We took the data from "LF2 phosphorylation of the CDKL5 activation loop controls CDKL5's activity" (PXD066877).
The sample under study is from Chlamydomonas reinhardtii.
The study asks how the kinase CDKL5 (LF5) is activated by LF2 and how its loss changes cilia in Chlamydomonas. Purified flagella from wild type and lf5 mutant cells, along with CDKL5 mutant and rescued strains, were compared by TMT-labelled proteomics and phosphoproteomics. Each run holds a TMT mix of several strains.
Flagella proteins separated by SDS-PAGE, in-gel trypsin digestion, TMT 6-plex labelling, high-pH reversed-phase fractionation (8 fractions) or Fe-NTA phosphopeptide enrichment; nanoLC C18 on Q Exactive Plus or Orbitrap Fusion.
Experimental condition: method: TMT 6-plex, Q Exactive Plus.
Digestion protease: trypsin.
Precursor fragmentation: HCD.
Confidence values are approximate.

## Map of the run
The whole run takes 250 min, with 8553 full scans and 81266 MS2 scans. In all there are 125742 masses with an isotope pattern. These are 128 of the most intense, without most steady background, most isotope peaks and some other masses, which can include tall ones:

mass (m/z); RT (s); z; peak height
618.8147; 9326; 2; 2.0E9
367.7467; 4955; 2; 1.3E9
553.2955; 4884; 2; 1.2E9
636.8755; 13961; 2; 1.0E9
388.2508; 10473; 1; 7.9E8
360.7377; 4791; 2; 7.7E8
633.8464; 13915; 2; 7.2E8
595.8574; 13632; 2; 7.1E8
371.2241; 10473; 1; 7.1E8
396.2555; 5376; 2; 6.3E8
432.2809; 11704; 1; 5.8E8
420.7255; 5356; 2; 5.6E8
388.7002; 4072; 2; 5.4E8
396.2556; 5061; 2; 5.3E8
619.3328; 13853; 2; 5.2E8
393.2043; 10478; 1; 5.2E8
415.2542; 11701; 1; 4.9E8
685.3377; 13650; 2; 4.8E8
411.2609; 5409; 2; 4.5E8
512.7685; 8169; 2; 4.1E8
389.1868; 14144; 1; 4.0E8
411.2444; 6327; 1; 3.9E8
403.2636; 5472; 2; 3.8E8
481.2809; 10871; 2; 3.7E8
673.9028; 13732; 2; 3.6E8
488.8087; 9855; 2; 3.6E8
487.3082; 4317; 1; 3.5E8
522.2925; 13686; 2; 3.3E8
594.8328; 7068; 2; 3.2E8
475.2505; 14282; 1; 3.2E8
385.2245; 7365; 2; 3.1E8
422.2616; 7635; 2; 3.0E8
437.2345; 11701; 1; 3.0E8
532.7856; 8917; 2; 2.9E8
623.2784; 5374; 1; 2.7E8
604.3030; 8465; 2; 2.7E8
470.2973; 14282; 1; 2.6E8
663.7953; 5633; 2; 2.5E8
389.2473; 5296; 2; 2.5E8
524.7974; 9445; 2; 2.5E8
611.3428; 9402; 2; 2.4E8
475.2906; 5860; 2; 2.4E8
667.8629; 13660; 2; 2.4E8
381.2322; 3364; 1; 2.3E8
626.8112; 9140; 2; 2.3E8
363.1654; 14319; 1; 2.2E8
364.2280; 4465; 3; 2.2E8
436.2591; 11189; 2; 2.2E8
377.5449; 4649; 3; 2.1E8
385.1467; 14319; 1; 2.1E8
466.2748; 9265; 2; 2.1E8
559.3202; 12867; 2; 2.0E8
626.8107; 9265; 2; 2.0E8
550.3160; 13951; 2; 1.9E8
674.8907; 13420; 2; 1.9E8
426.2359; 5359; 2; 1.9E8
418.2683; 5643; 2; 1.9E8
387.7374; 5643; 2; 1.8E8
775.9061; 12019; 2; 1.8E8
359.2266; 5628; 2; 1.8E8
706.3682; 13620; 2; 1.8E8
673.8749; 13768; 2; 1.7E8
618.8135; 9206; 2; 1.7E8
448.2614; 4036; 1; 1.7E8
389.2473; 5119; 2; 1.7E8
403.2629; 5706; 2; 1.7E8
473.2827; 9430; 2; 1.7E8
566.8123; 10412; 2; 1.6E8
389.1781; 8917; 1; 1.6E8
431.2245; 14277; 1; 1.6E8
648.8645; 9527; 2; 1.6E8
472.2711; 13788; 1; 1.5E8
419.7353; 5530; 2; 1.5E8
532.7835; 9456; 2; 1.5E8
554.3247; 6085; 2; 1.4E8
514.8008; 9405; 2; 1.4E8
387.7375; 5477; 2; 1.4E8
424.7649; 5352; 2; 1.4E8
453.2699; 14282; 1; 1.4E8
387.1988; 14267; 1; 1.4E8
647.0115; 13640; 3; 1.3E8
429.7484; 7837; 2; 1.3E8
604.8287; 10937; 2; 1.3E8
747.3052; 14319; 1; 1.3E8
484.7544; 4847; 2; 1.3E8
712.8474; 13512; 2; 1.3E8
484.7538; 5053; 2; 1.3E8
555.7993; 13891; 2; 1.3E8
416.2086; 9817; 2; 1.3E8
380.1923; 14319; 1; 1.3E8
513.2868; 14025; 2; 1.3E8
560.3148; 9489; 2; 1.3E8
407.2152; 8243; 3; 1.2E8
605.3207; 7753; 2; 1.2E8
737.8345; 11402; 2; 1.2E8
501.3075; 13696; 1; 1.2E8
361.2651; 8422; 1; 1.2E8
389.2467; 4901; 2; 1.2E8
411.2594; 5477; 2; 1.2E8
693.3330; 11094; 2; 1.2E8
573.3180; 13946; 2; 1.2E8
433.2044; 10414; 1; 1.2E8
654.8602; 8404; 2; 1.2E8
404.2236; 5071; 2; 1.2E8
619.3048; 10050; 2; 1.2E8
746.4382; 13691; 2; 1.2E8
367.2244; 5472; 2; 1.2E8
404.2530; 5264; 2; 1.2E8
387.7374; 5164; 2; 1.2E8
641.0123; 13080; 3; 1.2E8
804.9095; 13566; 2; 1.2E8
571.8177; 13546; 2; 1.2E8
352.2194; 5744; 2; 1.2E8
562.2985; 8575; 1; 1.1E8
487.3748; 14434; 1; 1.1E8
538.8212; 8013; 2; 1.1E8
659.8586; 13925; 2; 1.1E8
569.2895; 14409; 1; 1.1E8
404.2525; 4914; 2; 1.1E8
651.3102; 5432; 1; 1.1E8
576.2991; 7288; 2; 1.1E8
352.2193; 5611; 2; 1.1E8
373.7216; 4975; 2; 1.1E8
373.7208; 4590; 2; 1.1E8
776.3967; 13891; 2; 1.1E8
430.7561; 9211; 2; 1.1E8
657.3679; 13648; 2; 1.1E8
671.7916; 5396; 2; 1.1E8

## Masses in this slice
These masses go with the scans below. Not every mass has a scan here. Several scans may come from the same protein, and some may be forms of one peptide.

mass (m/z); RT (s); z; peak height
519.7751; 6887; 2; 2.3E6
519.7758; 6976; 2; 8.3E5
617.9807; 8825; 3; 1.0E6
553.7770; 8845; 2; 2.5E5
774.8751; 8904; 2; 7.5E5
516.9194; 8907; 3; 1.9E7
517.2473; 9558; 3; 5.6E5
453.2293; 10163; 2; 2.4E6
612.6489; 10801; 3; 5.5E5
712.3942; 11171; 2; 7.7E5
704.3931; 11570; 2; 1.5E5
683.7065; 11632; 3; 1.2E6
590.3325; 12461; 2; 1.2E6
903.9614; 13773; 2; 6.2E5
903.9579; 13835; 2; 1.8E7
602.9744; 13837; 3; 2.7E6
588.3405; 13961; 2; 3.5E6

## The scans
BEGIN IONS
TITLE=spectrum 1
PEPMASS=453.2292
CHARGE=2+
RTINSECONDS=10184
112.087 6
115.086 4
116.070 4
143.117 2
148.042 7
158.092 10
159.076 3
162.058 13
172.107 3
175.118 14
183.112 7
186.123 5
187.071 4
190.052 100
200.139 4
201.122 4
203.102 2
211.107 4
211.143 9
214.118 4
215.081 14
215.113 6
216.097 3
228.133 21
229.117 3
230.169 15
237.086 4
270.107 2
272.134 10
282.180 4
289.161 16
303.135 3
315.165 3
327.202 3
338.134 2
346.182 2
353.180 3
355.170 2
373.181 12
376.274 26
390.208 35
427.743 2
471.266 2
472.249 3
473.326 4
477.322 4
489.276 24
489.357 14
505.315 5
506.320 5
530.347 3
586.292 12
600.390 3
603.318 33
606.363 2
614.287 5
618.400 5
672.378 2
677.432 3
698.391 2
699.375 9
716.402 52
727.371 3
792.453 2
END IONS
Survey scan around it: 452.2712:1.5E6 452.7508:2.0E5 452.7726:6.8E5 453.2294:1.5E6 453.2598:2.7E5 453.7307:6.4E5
Ion assignments: 112.087 is imm. R-NH3, 158.092 is y1-NH3, 159.076 is TG internal, 162.058 is a1, 175.118 is y1, 183.112 is VT-H2O internal, 186.123 is NV-CO internal, 190.052 is b1, 200.139 is LN-CO internal, 201.122 is VT internal, 214.118 is NV internal, 215.113 is y2-NH3, 216.097 is TGG internal, 228.133 is LN internal, 272.134 is y3-NH3, 289.161 is y3, 303.135 is b2, 315.165 is NVT internal, 327.202 is LNV internal, 353.180 is b3-CH4SO, 373.181 is y4-NH3, 390.208 is y4, 471.266 is y5-H2O, 472.249 is y5-NH3, 489.276 is y5, 586.292 is y6-NH3, 603.318 is y6, 698.391 is y7-H2O, 699.375 is y7-NH3, 716.402 is y7
Shortlist:
#1 (+42.01)-M(+15.99)LNVTGGR 0.99
Source protein: Uncharacterized protein (CHLRE_01g017650v5, A0A2K3E5X9)

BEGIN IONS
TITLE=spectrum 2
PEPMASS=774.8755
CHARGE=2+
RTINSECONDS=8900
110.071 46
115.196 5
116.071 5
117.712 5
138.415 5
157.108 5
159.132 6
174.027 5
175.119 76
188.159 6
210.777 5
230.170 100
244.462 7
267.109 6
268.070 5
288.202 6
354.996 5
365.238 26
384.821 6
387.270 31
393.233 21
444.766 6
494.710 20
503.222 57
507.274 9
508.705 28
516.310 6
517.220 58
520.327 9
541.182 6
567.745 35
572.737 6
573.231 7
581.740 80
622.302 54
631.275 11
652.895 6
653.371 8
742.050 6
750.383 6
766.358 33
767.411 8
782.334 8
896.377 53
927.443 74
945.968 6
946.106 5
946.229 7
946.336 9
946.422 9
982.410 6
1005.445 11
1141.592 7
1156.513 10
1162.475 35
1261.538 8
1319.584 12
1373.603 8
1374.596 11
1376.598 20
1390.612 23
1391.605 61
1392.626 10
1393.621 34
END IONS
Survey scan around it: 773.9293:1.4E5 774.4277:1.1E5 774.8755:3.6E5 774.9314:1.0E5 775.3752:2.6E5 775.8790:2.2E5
Ion assignments: 110.071 is imm. H, 157.108 is y1-H2O, 175.119 is y1, 230.170 is cleaved tag, 267.109 is HE internal, 288.202 is y2, 365.238 is a1, 387.270 is y3, 393.233 is b1, 507.274 is b2, 508.705 is b6-NH3^2, 516.310 is y4, 517.220 is b6^2, 541.182 is C(+57.02)NHE internal, 572.737 is b7-H2O^2, 573.231 is b7-NH3^2, 581.740 is b7^2, 622.302 is b3, 631.275 is b8^2, 653.371 is y5, 750.383 is y6-NH3, 766.358 is parent-NH3^2, 767.411 is y6, 782.334 is b4, 896.377 is b5, 927.443 is y7, 1156.513 is y9, 1162.475 is b7, 1261.538 is b8
Shortlist:
#1 (+229.16)-YNDC(+57.02)NHEVLR 0.99
Source protein: Uncharacterized protein (CHLRE_01g017650v5, A0A2K3E5X9)

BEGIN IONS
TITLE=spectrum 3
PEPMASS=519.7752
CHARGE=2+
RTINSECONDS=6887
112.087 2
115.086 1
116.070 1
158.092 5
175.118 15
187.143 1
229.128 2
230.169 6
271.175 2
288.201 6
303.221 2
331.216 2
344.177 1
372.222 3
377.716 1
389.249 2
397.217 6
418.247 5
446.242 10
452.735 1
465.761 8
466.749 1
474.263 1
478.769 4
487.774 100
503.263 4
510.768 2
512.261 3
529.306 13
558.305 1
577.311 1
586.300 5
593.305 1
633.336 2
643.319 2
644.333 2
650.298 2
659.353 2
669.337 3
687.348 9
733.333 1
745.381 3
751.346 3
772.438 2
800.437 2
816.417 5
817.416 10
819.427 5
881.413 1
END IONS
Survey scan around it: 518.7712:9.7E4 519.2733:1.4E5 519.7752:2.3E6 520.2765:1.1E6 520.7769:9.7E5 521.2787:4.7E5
Ion assignments: 112.087 is imm. R-NH3, 158.092 is y1-NH3, 175.118 is y1, 230.169 is cleaved tag, 271.175 is y2-NH3, 288.201 is y2, 303.221 is a1, 331.216 is b1, 372.222 is y3-NH3, 389.249 is y3, 418.247 is a2, 446.242 is b2, 487.774 is parent-CH4SO^2, 503.263 is b3, 510.768 is parent-H2O^2, 529.306 is y5-CH4SO, 586.300 is b4-CH4SO, 593.305 is y5, 644.333 is y6-CH4SO, 650.298 is b4, 687.348 is b5-CH4SO, 733.333 is b5-H2O, 751.346 is b5
Shortlist:
#1 (+229.16)-TDGM(+15.99)TLR 0.99
Source protein: Uncharacterized protein (CHLRE_01g017650v5, A0A2K3E5X9)

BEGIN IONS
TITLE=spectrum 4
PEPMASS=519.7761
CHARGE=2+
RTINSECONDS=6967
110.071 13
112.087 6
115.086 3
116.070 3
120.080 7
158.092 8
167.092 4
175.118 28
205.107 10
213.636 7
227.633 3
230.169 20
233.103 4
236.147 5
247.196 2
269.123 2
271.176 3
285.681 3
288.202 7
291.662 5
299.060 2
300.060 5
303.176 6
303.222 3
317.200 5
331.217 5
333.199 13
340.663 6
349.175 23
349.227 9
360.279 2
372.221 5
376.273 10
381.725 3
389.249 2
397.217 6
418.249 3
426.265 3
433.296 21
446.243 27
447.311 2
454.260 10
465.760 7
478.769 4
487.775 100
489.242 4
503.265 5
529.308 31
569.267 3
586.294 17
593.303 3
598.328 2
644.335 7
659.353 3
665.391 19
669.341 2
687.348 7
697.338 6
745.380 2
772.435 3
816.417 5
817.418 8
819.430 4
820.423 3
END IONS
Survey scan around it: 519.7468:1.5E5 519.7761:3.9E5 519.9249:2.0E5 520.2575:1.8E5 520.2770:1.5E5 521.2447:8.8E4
Same precursor as scan 3. Recurring here: that scan's b1, b2, b3, y1, y2, y3 and y5.
Ion assignments: 112.087 is imm. R-NH3, 158.092 is y1-NH3, 175.118 is y1, 230.169 is cleaved tag, 271.176 is y2-NH3, 288.202 is y2, 303.222 is a1, 331.217 is b1, 372.221 is y3-NH3, 389.249 is y3, 418.249 is a2, 446.243 is b2, 487.775 is parent-CH4SO^2, 503.265 is b3, 529.308 is y5-CH4SO, 593.303 is y5, 644.335 is y6-CH4SO, 687.348 is b5-CH4SO
Shortlist:
#1 (+229.16)-TDGM(+15.99)TLR 0.99
Source protein: Uncharacterized protein (CHLRE_01g017650v5, A0A2K3E5X9)

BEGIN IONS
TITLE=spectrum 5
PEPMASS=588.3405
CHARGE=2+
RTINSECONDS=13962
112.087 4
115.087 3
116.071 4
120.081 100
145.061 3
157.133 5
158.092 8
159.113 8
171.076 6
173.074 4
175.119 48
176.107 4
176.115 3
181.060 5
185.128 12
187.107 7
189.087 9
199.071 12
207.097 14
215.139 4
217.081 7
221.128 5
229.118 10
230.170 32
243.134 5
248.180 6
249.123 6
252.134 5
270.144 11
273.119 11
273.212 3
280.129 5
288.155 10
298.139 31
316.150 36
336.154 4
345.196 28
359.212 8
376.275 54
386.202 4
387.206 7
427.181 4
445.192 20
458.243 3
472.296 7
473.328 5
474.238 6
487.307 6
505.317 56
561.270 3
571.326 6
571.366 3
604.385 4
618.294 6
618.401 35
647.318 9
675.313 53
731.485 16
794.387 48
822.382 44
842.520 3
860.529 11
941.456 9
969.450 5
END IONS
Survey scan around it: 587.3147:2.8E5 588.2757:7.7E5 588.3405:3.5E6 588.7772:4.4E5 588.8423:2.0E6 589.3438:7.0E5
Ion assignments: 189.087 is a2, 199.071 is b2-H2O, 217.081 is b2, 230.170 is cleaved tag, 288.155 is a3, 298.139 is b3-H2O, 316.150 is b3, 376.275 is y1, 427.181 is b4-H2O, 445.192 is b4, 487.307 is y2-H2O, 505.317 is y2, 618.401 is y3, 731.485 is y4, 842.520 is y5-H2O, 860.529 is y5
Shortlist:
#1 (+42.01)-SSVELLEK(+229.16) 0.95
Source protein: tRNA-binding domain-containing protein (CHLRE_07g326950v5, A0A2K3DJL0)

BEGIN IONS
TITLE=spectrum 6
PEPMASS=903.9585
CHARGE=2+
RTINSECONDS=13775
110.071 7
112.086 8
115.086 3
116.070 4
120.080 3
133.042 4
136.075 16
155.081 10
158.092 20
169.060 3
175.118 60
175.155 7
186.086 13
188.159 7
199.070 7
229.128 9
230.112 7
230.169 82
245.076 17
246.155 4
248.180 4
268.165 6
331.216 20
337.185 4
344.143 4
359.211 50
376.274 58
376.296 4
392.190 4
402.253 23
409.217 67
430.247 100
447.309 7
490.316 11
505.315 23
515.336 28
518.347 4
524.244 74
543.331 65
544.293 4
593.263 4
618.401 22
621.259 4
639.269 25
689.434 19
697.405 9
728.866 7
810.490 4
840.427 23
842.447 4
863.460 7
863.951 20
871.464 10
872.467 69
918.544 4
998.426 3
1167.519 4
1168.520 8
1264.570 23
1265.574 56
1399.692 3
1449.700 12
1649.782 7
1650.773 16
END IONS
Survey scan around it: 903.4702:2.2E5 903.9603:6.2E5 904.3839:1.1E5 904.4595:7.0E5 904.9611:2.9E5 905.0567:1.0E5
Ion assignments: 112.086 is imm. R-NH3, 136.075 is imm. Y, 155.081 is PG internal, 158.092 is y1-NH3, 175.118 is y1, 229.128 is y2-NH3, 230.112 is SAA internal, 230.169 is cleaved tag, 245.076 is ED internal, 246.155 is y2, 268.165 is LPG internal, 331.216 is a1, 359.211 is b1, 392.190 is y3-NH3, 402.253 is a2, 409.217 is y3, 430.247 is b2, 515.336 is a3, 524.244 is y4, 543.331 is b3, 621.259 is y5-H2O, 639.269 is y5, 697.405 is b5, 810.490 is b6, 1167.519 is y11, 1264.570 is y12
Shortlist:
#1 (+229.16)-EALPGLSAAEDDYAR 0.99
Source protein: Uncharacterized protein (CHLRE_01g017650v5, A0A2K3E5X9)

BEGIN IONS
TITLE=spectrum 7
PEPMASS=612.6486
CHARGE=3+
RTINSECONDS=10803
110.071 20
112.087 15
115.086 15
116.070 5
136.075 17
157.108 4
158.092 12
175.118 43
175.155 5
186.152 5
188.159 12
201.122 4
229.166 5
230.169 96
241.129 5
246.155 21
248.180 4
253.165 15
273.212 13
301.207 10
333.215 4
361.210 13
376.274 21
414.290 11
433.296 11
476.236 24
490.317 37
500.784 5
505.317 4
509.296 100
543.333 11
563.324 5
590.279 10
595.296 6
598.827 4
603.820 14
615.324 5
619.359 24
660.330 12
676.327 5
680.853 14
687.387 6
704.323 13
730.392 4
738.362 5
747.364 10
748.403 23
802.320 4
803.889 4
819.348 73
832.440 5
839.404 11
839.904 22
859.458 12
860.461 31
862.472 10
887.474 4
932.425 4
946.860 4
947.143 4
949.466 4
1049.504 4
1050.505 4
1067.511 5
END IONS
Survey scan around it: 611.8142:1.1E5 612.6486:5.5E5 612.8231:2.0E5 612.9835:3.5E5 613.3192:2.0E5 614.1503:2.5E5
Ion assignments: 112.087 is imm. R-NH3, 230.169 is cleaved tag, 333.215 is a1, 361.210 is b1, 376.274 is y1, 433.296 is y2, 476.236 is b2, 490.317 is y3, 500.784 is y7-NH3^2, 509.296 is y7^2, 590.279 is b3, 619.359 is y4, 676.327 is a4, 680.853 is y10^2, 704.323 is b4, 730.392 is y5-H2O, 738.362 is y11^2, 748.403 is y5, 802.320 is b5-NH3, 819.348 is b5, 887.474 is y6-NH3, 932.425 is b6
Shortlist:
#1 (+229.16)-MDNNDLREEGGK(+229.16) 0.99
Source protein: Uncharacterized protein (CHLRE_10g438500v5, A8IIT0)

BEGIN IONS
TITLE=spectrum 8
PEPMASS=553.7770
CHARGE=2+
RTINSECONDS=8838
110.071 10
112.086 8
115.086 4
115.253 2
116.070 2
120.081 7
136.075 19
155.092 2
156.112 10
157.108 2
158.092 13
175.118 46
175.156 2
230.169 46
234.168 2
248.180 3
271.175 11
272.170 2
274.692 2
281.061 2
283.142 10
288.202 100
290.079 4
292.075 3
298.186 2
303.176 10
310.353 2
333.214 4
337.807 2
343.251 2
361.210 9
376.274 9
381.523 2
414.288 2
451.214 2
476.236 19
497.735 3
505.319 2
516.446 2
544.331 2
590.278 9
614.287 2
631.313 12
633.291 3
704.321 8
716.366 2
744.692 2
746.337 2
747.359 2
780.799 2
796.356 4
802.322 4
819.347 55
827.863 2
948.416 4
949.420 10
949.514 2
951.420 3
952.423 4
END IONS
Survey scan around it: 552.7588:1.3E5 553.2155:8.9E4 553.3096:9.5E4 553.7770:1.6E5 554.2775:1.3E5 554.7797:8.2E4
Compared with scan 7, this peptide measures about 729.38 Da lighter. Shared peaks include that scan's b1, b2, b3, b4 and b5.
Ion assignments: 112.086 is imm. R-NH3, 157.108 is y1-H2O, 158.092 is y1-NH3, 175.118 is y1, 230.169 is cleaved tag, 271.175 is y2-NH3, 288.202 is y2, 333.214 is a1, 361.210 is b1, 476.236 is b2, 590.278 is b3, 614.287 is y5-NH3, 631.313 is y5, 704.321 is b4, 746.337 is y6, 802.322 is b5-NH3, 819.347 is b5
Shortlist:
#1 (+229.16)-MDNNDLR 0.99
Source protein: Uncharacterized protein (CHLRE_10g438500v5, A8IIT0)

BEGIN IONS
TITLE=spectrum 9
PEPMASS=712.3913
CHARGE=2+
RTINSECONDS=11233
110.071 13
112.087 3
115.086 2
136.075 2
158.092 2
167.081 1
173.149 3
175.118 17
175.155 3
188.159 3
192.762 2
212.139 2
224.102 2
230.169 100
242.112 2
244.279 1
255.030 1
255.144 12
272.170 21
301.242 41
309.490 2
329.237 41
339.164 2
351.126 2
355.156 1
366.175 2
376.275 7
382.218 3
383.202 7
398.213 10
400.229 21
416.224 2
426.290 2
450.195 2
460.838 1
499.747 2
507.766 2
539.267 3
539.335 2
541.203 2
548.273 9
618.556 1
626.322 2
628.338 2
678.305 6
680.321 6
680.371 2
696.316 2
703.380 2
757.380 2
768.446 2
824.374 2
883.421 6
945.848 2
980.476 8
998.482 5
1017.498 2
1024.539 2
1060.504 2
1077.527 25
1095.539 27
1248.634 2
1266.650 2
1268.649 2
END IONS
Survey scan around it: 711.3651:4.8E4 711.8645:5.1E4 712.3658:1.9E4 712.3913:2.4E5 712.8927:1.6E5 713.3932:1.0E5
Ion assignments: 112.087 is imm. R-NH3, 158.092 is y1-NH3, 175.118 is y1, 230.169 is cleaved tag, 242.112 is P(+15.99)Q internal, 255.144 is y2-NH3, 272.170 is y2, 301.242 is a1, 329.237 is b1, 339.164 is PP(+15.99)Q internal, 382.218 is y3-H2O, 383.202 is y3-NH3, 400.229 is y3, 426.290 is b2, 499.747 is y8^2, 539.267 is y9-H2O^2, 539.335 is b3, 548.273 is y9^2, 628.338 is y5, 696.316 is PP(+15.99)QELD internal, 703.380 is parent-H2O^2, 757.380 is y6, 980.476 is y8-H2O, 998.482 is y8, 1024.539 is b7, 1077.527 is y9-H2O, 1095.539 is y9
Shortlist:
#1 (+229.16)-VPP(+15.99)QELDQPR 0.90
Source protein: Uncharacterized protein (CHLRE_01g017650v5, A0A2K3E5X9)

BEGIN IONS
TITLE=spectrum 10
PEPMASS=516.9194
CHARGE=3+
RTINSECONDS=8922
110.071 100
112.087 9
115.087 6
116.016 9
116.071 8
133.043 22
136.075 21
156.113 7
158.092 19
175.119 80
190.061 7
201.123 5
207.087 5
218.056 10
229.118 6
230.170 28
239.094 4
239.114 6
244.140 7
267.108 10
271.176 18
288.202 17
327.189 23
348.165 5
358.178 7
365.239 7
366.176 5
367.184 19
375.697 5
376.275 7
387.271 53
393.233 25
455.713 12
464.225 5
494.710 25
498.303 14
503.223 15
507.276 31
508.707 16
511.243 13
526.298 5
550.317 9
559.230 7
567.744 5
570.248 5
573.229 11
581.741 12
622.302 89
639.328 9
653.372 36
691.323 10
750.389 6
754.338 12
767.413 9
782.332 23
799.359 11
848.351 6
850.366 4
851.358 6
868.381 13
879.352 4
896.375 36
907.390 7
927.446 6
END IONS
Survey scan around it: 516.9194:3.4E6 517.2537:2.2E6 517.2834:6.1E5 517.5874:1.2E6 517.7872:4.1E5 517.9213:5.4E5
The same neutral mass as scan 2, at another charge and at about the same time. The peaks in common include that scan's b5, b7^2, y1, y2, y3, y5, y6 and y7.
Ion assignments: 110.071 is imm. H, 112.087 is imm. R-NH3, 133.043 is imm. C(cam), 136.075 is imm. Y, 158.092 is y1-NH3, 175.119 is y1, 201.123 is EV-CO internal, 229.118 is EV internal, 230.170 is cleaved tag, 239.114 is HE-CO internal, 267.108 is HE internal, 271.176 is y2-NH3, 288.202 is y2, 327.189 is y5^2, 348.165 is HEV-H2O internal, 365.239 is a1, 366.176 is HEV internal, 375.697 is y6-NH3^2, 387.271 is y3, 393.233 is b1, 455.713 is y7-NH3^2, 464.225 is y7^2, 498.303 is y4-H2O, 507.276 is b2, 508.707 is b6-NH3^2, 511.243 is parent-NH3^3, 570.248 is y9-NH3^2, 573.229 is b7-NH3^2, 581.741 is b7^2, 622.302 is b3, 653.372 is y5, 750.389 is y6-NH3, 754.338 is a4, 767.413 is y6, 782.332 is b4, 868.381 is a5, 879.352 is b5-NH3, 896.375 is b5, 927.446 is y7
Shortlist:
#1 (+229.16)-YNDC(+57.02)NHEVLR 0.99
Source protein: Uncharacterized protein (CHLRE_01g017650v5, A0A2K3E5X9)

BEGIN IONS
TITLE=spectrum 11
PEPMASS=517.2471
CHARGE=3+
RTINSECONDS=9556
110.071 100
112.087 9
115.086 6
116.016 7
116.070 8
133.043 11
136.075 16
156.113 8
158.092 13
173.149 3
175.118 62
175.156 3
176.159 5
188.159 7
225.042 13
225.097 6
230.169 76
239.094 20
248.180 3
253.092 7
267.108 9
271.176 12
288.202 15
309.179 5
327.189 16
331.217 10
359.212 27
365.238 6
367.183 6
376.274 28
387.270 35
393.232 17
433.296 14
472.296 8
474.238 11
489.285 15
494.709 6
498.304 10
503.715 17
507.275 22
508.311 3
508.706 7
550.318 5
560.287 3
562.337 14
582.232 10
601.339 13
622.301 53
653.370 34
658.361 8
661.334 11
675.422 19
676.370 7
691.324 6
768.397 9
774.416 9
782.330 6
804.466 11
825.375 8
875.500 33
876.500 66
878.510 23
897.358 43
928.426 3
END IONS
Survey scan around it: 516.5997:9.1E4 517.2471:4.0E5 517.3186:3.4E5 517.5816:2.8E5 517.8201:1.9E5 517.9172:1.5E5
Relative to scan 2, the neutral mass is about 0.98 Da heavier. Shared peaks include that scan's b1, b2, b3, b4, y1, y2, y3 and y5. Moved by the same mass, divided by the ion's charge: scan 2's b5 to 897.358, b7^2 to 582.232, y6 to 768.397, y7 to 928.426.
Ion assignments: 110.071 is imm. H, 112.087 is imm. R-NH3, 133.043 is imm. C(cam), 136.075 is imm. Y, 158.092 is y1-NH3, 175.118 is y1, 225.097 is N(+0.98)H-CO internal, 230.169 is cleaved tag, 253.092 is N(+0.98)H internal, 267.108 is HE internal, 271.176 is y2-NH3, 288.202 is y2, 327.189 is y5^2, 365.238 is a1, 387.270 is y3, 393.232 is b1, 498.304 is y4-H2O, 507.275 is b2, 508.706 is b6-H2O^2, 582.232 is b7^2, 622.301 is b3, 653.370 is y5, 768.397 is y6, 782.330 is b4, 897.358 is b5, 928.426 is y7
Shortlist:
#1 (+229.16)-YNDC(+57.02)N(+0.98)HEVLR 0.99
Source protein: Uncharacterized protein (CHLRE_01g017650v5, A0A2K3E5X9)

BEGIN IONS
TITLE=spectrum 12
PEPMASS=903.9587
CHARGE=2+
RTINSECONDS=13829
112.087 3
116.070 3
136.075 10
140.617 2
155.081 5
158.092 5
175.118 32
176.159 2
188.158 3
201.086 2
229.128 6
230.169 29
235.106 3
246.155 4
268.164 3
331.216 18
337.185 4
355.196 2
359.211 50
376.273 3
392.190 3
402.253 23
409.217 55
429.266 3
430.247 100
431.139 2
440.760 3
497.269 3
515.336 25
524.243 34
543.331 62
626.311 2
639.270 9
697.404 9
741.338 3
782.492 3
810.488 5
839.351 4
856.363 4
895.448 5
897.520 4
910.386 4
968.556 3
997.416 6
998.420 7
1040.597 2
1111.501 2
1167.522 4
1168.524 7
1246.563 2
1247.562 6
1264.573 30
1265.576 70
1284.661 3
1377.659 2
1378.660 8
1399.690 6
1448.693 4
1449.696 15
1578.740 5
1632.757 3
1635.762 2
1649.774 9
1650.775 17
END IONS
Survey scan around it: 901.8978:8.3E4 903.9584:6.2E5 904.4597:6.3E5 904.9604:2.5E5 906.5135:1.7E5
Same precursor as scan 6. Recurring here: that scan's b6, y1, y2, y3, y4, y5, y11 and y12.
Ion assignments: 112.087 is imm. R-NH3, 136.075 is imm. Y, 155.081 is PG internal, 158.092 is y1-NH3, 175.118 is y1, 201.086 is AE internal, 229.128 is y2-NH3, 230.169 is cleaved tag, 235.106 is YA internal, 246.155 is y2, 268.164 is LPG internal, 331.216 is a1, 355.196 is PGLS internal, 359.211 is b1, 392.190 is y3-NH3, 402.253 is a2, 409.217 is y3, 430.247 is b2, 431.139 is AEDD internal, 497.269 is PGLSAA internal, 515.336 is a3, 524.243 is y4, 543.331 is b3, 639.270 is y5, 697.404 is b5, 782.492 is a6, 810.488 is b6, 839.351 is y7, 897.520 is b7, 910.386 is y8, 968.556 is b8, 997.416 is y9, 998.420 is y9 13C, 1167.522 is y11, 1246.563 is y12-H2O, 1264.573 is y12, 1377.659 is y13, 1448.693 is y14
Shortlist:
#1 (+229.16)-EALPGLSAAEDDYAR 0.99
Source protein: Uncharacterized protein (CHLRE_01g017650v5, A0A2K3E5X9)

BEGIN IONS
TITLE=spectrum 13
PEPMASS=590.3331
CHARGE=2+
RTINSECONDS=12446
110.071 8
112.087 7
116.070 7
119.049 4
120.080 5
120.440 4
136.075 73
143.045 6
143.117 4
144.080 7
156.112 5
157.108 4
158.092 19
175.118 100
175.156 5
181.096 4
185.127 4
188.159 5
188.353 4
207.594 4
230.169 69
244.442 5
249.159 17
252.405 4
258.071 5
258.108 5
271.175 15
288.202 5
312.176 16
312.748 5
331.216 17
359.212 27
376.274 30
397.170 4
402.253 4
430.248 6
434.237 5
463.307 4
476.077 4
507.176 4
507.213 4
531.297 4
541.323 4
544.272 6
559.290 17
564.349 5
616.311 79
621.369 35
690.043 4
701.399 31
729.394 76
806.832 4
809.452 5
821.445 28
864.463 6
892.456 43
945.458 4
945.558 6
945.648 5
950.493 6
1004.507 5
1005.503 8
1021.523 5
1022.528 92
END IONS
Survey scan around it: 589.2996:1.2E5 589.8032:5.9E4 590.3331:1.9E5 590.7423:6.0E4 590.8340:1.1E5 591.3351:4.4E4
Ion assignments: 112.087 is imm. R-NH3, 136.075 is imm. Y, 157.108 is y1-H2O, 158.092 is y1-NH3, 175.118 is y1, 230.169 is cleaved tag, 258.108 is AEG internal, 271.175 is y2-NH3, 288.202 is y2, 331.216 is a1, 359.212 is b1, 402.253 is a2, 430.248 is b2, 434.237 is y3-NH3, 531.297 is a3, 559.290 is b3, 564.349 is y4, 616.311 is b4, 621.369 is y5, 701.399 is a5, 729.394 is b5, 821.445 is y7, 864.463 is a6, 892.456 is b6
Shortlist:
#1 (+229.16)-EAEGIYIR 0.99
Source protein: Glucose-1-phosphate adenylyltransferase (CHLRE_13g567950v5, A0A2K3CZF3)

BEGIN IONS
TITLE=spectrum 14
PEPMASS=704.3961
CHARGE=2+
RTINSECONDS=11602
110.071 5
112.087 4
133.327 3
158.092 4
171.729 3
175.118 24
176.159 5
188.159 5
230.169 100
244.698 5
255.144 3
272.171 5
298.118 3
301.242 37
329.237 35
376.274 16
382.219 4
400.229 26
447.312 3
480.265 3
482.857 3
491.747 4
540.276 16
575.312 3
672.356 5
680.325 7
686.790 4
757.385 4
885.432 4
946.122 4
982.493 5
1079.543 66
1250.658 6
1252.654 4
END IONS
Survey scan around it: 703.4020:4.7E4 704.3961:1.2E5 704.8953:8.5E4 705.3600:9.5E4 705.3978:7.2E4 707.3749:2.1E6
Relative to scan 9, this peptide measures about 15.99 Da lighter. Shared peaks include that scan's b1, y1, y2, y3 and y6. Shifted by that mass, divided by the ion's charge: that scan's y8 to 982.493, y8^2 to 491.747, y9 to 1079.543, y9^2 to 540.276.
Ion assignments: 112.087 is imm. R-NH3, 158.092 is y1-NH3, 175.118 is y1, 230.169 is cleaved tag, 255.144 is y2-NH3, 272.171 is y2, 301.242 is a1, 329.237 is b1, 382.219 is y3-H2O, 400.229 is y3, 491.747 is y8^2, 540.276 is y9^2, 680.325 is PPQELD internal, 757.385 is y6, 885.432 is y7, 982.493 is y8, 1079.543 is y9
Shortlist:
#1 (+229.16)-VPPQELDQPR 0.90
Source protein: Uncharacterized protein (CHLRE_01g017650v5, A0A2K3E5X9)

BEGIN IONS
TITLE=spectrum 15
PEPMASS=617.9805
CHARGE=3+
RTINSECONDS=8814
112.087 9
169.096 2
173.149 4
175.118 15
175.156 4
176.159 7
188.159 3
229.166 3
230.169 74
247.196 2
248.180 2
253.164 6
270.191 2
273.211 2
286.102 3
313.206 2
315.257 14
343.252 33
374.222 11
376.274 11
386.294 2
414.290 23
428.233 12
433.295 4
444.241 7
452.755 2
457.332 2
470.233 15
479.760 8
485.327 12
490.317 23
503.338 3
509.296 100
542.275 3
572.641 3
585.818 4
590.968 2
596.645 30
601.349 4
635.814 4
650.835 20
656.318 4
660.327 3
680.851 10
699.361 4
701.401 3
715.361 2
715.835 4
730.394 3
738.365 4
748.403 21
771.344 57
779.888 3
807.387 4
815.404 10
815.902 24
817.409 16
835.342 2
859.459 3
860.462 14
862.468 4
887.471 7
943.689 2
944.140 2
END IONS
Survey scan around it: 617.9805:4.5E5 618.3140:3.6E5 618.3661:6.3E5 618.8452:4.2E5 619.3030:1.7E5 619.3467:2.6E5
Against scan 7, the neutral mass is about 16.00 Da heavier. The peaks in common include scan 7's y1, y2, y3, y5, y7^2, y10^2 and y11^2. Moved by the same mass: scan 7's b5 to 835.342.
Ion assignments: 112.087 is imm. R-NH3, 230.169 is cleaved tag, 376.274 is y1, 428.233 is b2-CH4SO, 433.295 is y2, 444.241 is y6-NH3^2, 452.755 is y6^2, 490.317 is y3, 509.296 is y7^2, 542.275 is b3-CH4SO, 596.645 is parent-CH4SO^3, 601.349 is y4-H2O, 656.318 is b4-CH4SO, 680.851 is y10^2, 730.394 is y5-H2O, 738.365 is y11^2, 748.403 is y5, 771.344 is b5-CH4SO, 835.342 is b5, 887.471 is y6-NH3
Shortlist:
#1 (+229.16)-M(+15.99)DNNDLREEGGK(+229.16) 0.99
Source protein: Uncharacterized protein (CHLRE_10g438500v5, A8IIT0)

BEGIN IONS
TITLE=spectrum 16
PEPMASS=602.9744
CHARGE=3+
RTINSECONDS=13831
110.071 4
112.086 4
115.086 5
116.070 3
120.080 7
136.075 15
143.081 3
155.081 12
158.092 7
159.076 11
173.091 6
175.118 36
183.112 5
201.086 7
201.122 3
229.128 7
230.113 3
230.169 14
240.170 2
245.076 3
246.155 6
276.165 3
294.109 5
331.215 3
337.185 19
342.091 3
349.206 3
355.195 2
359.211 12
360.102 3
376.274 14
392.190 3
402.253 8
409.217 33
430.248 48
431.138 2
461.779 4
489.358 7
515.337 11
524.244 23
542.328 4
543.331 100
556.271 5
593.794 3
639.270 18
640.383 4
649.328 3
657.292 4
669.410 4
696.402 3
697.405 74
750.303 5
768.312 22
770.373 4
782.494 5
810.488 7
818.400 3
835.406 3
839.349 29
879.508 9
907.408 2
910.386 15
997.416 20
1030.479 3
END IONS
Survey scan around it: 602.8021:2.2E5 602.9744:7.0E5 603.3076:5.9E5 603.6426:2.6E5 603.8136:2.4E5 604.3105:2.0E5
Same neutral mass as scan 6, in a different charge state. The peaks in common include scan 6's b3, b5, b6, y1, y2, y3, y4 and y5.
Ion assignments: 112.086 is imm. R-NH3, 115.086 is AA-CO internal, 136.075 is imm. Y, 143.081 is AA internal, 155.081 is PG internal, 158.092 is y1-NH3, 159.076 is SA internal, 173.091 is AE-CO internal, 175.118 is y1, 183.112 is LS-H2O internal, 201.086 is AE internal, 201.122 is LS internal, 229.128 is y2-NH3, 230.113 is SAA internal, 230.169 is cleaved tag, 245.076 is ED internal, 246.155 is y2, 331.215 is a1, 342.091 is EDD-H2O internal, 355.195 is PGLS internal, 359.211 is b1, 360.102 is EDD internal, 392.190 is y3-NH3, 402.253 is a2, 409.217 is y3, 430.248 is b2, 431.138 is AEDD internal, 515.337 is a3, 524.244 is y4, 543.331 is b3, 639.270 is y5, 640.383 is b4, 669.410 is a5, 697.405 is b5, 750.303 is y6-H2O, 768.312 is y6, 782.494 is a6, 810.488 is b6, 839.349 is y7, 879.508 is b7-H2O, 910.386 is y8, 997.416 is y9
Shortlist:
#1 (+229.16)-EALPGLSAAEDDYAR 0.99
Source protein: Uncharacterized protein (CHLRE_01g017650v5, A0A2K3E5X9)

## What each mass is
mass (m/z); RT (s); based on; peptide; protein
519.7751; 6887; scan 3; (+229.16)-TDGM(+15.99)TLR; Uncharacterized protein (A0A2K3E5X9)
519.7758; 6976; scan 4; (+229.16)-TDGM(+15.99)TLR; Uncharacterized protein (A0A2K3E5X9)
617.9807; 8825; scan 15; (+229.16)-M(+15.99)DNNDLREEGGK(+229.16); Uncharacterized protein (A8IIT0)
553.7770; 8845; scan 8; (+229.16)-MDNNDLR; Uncharacterized protein (A8IIT0)
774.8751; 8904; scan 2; (+229.16)-YNDC(+57.02)NHEVLR; Uncharacterized protein (A0A2K3E5X9)
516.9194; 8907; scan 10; (+229.16)-YNDC(+57.02)NHEVLR; Uncharacterized protein (A0A2K3E5X9)
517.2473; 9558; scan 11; (+229.16)-YNDC(+57.02)N(+0.98)HEVLR; Uncharacterized protein (A0A2K3E5X9)
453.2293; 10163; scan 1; (+42.01)-M(+15.99)LNVTGGR; Uncharacterized protein (A0A2K3E5X9)
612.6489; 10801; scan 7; (+229.16)-MDNNDLREEGGK(+229.16); Uncharacterized protein (A8IIT0)
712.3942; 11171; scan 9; (+229.16)-VPP(+15.99)QELDQPR; Uncharacterized protein (A0A2K3E5X9)
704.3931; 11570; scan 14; (+229.16)-VPPQELDQPR; Uncharacterized protein (A0A2K3E5X9)
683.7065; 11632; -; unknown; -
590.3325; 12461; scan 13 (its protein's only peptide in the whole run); (+229.16)-EAEGIYIR; Glucose-1-phosphate adenylyltransferase (A0A2K3CZF3) (rests on one peptide)
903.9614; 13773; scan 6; (+229.16)-EALPGLSAAEDDYAR; Uncharacterized protein (A0A2K3E5X9)
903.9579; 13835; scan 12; (+229.16)-EALPGLSAAEDDYAR; Uncharacterized protein (A0A2K3E5X9)
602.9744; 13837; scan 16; (+229.16)-EALPGLSAAEDDYAR; Uncharacterized protein (A0A2K3E5X9)
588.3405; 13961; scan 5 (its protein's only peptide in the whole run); (+42.01)-SSVELLEK(+229.16); tRNA-binding domain-containing protein (A0A2K3DJL0) (rests on one peptide)

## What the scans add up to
- Scans 1, 2, 3, 4, 6, 9, 10, 11, 12, 14 and 16: 5 peptides of Uncharacterized protein (CHLRE_01g017650v5, A0A2K3E5X9). These scans cover residues 1-8, 57-71, 103-112, 151-160 and 261-267 of its 274 residues.
- Scans 7, 8 and 15: 2 peptides of Uncharacterized protein (CHLRE_10g438500v5, A8IIT0). These scans cover residues 280-291 of its 344 residues.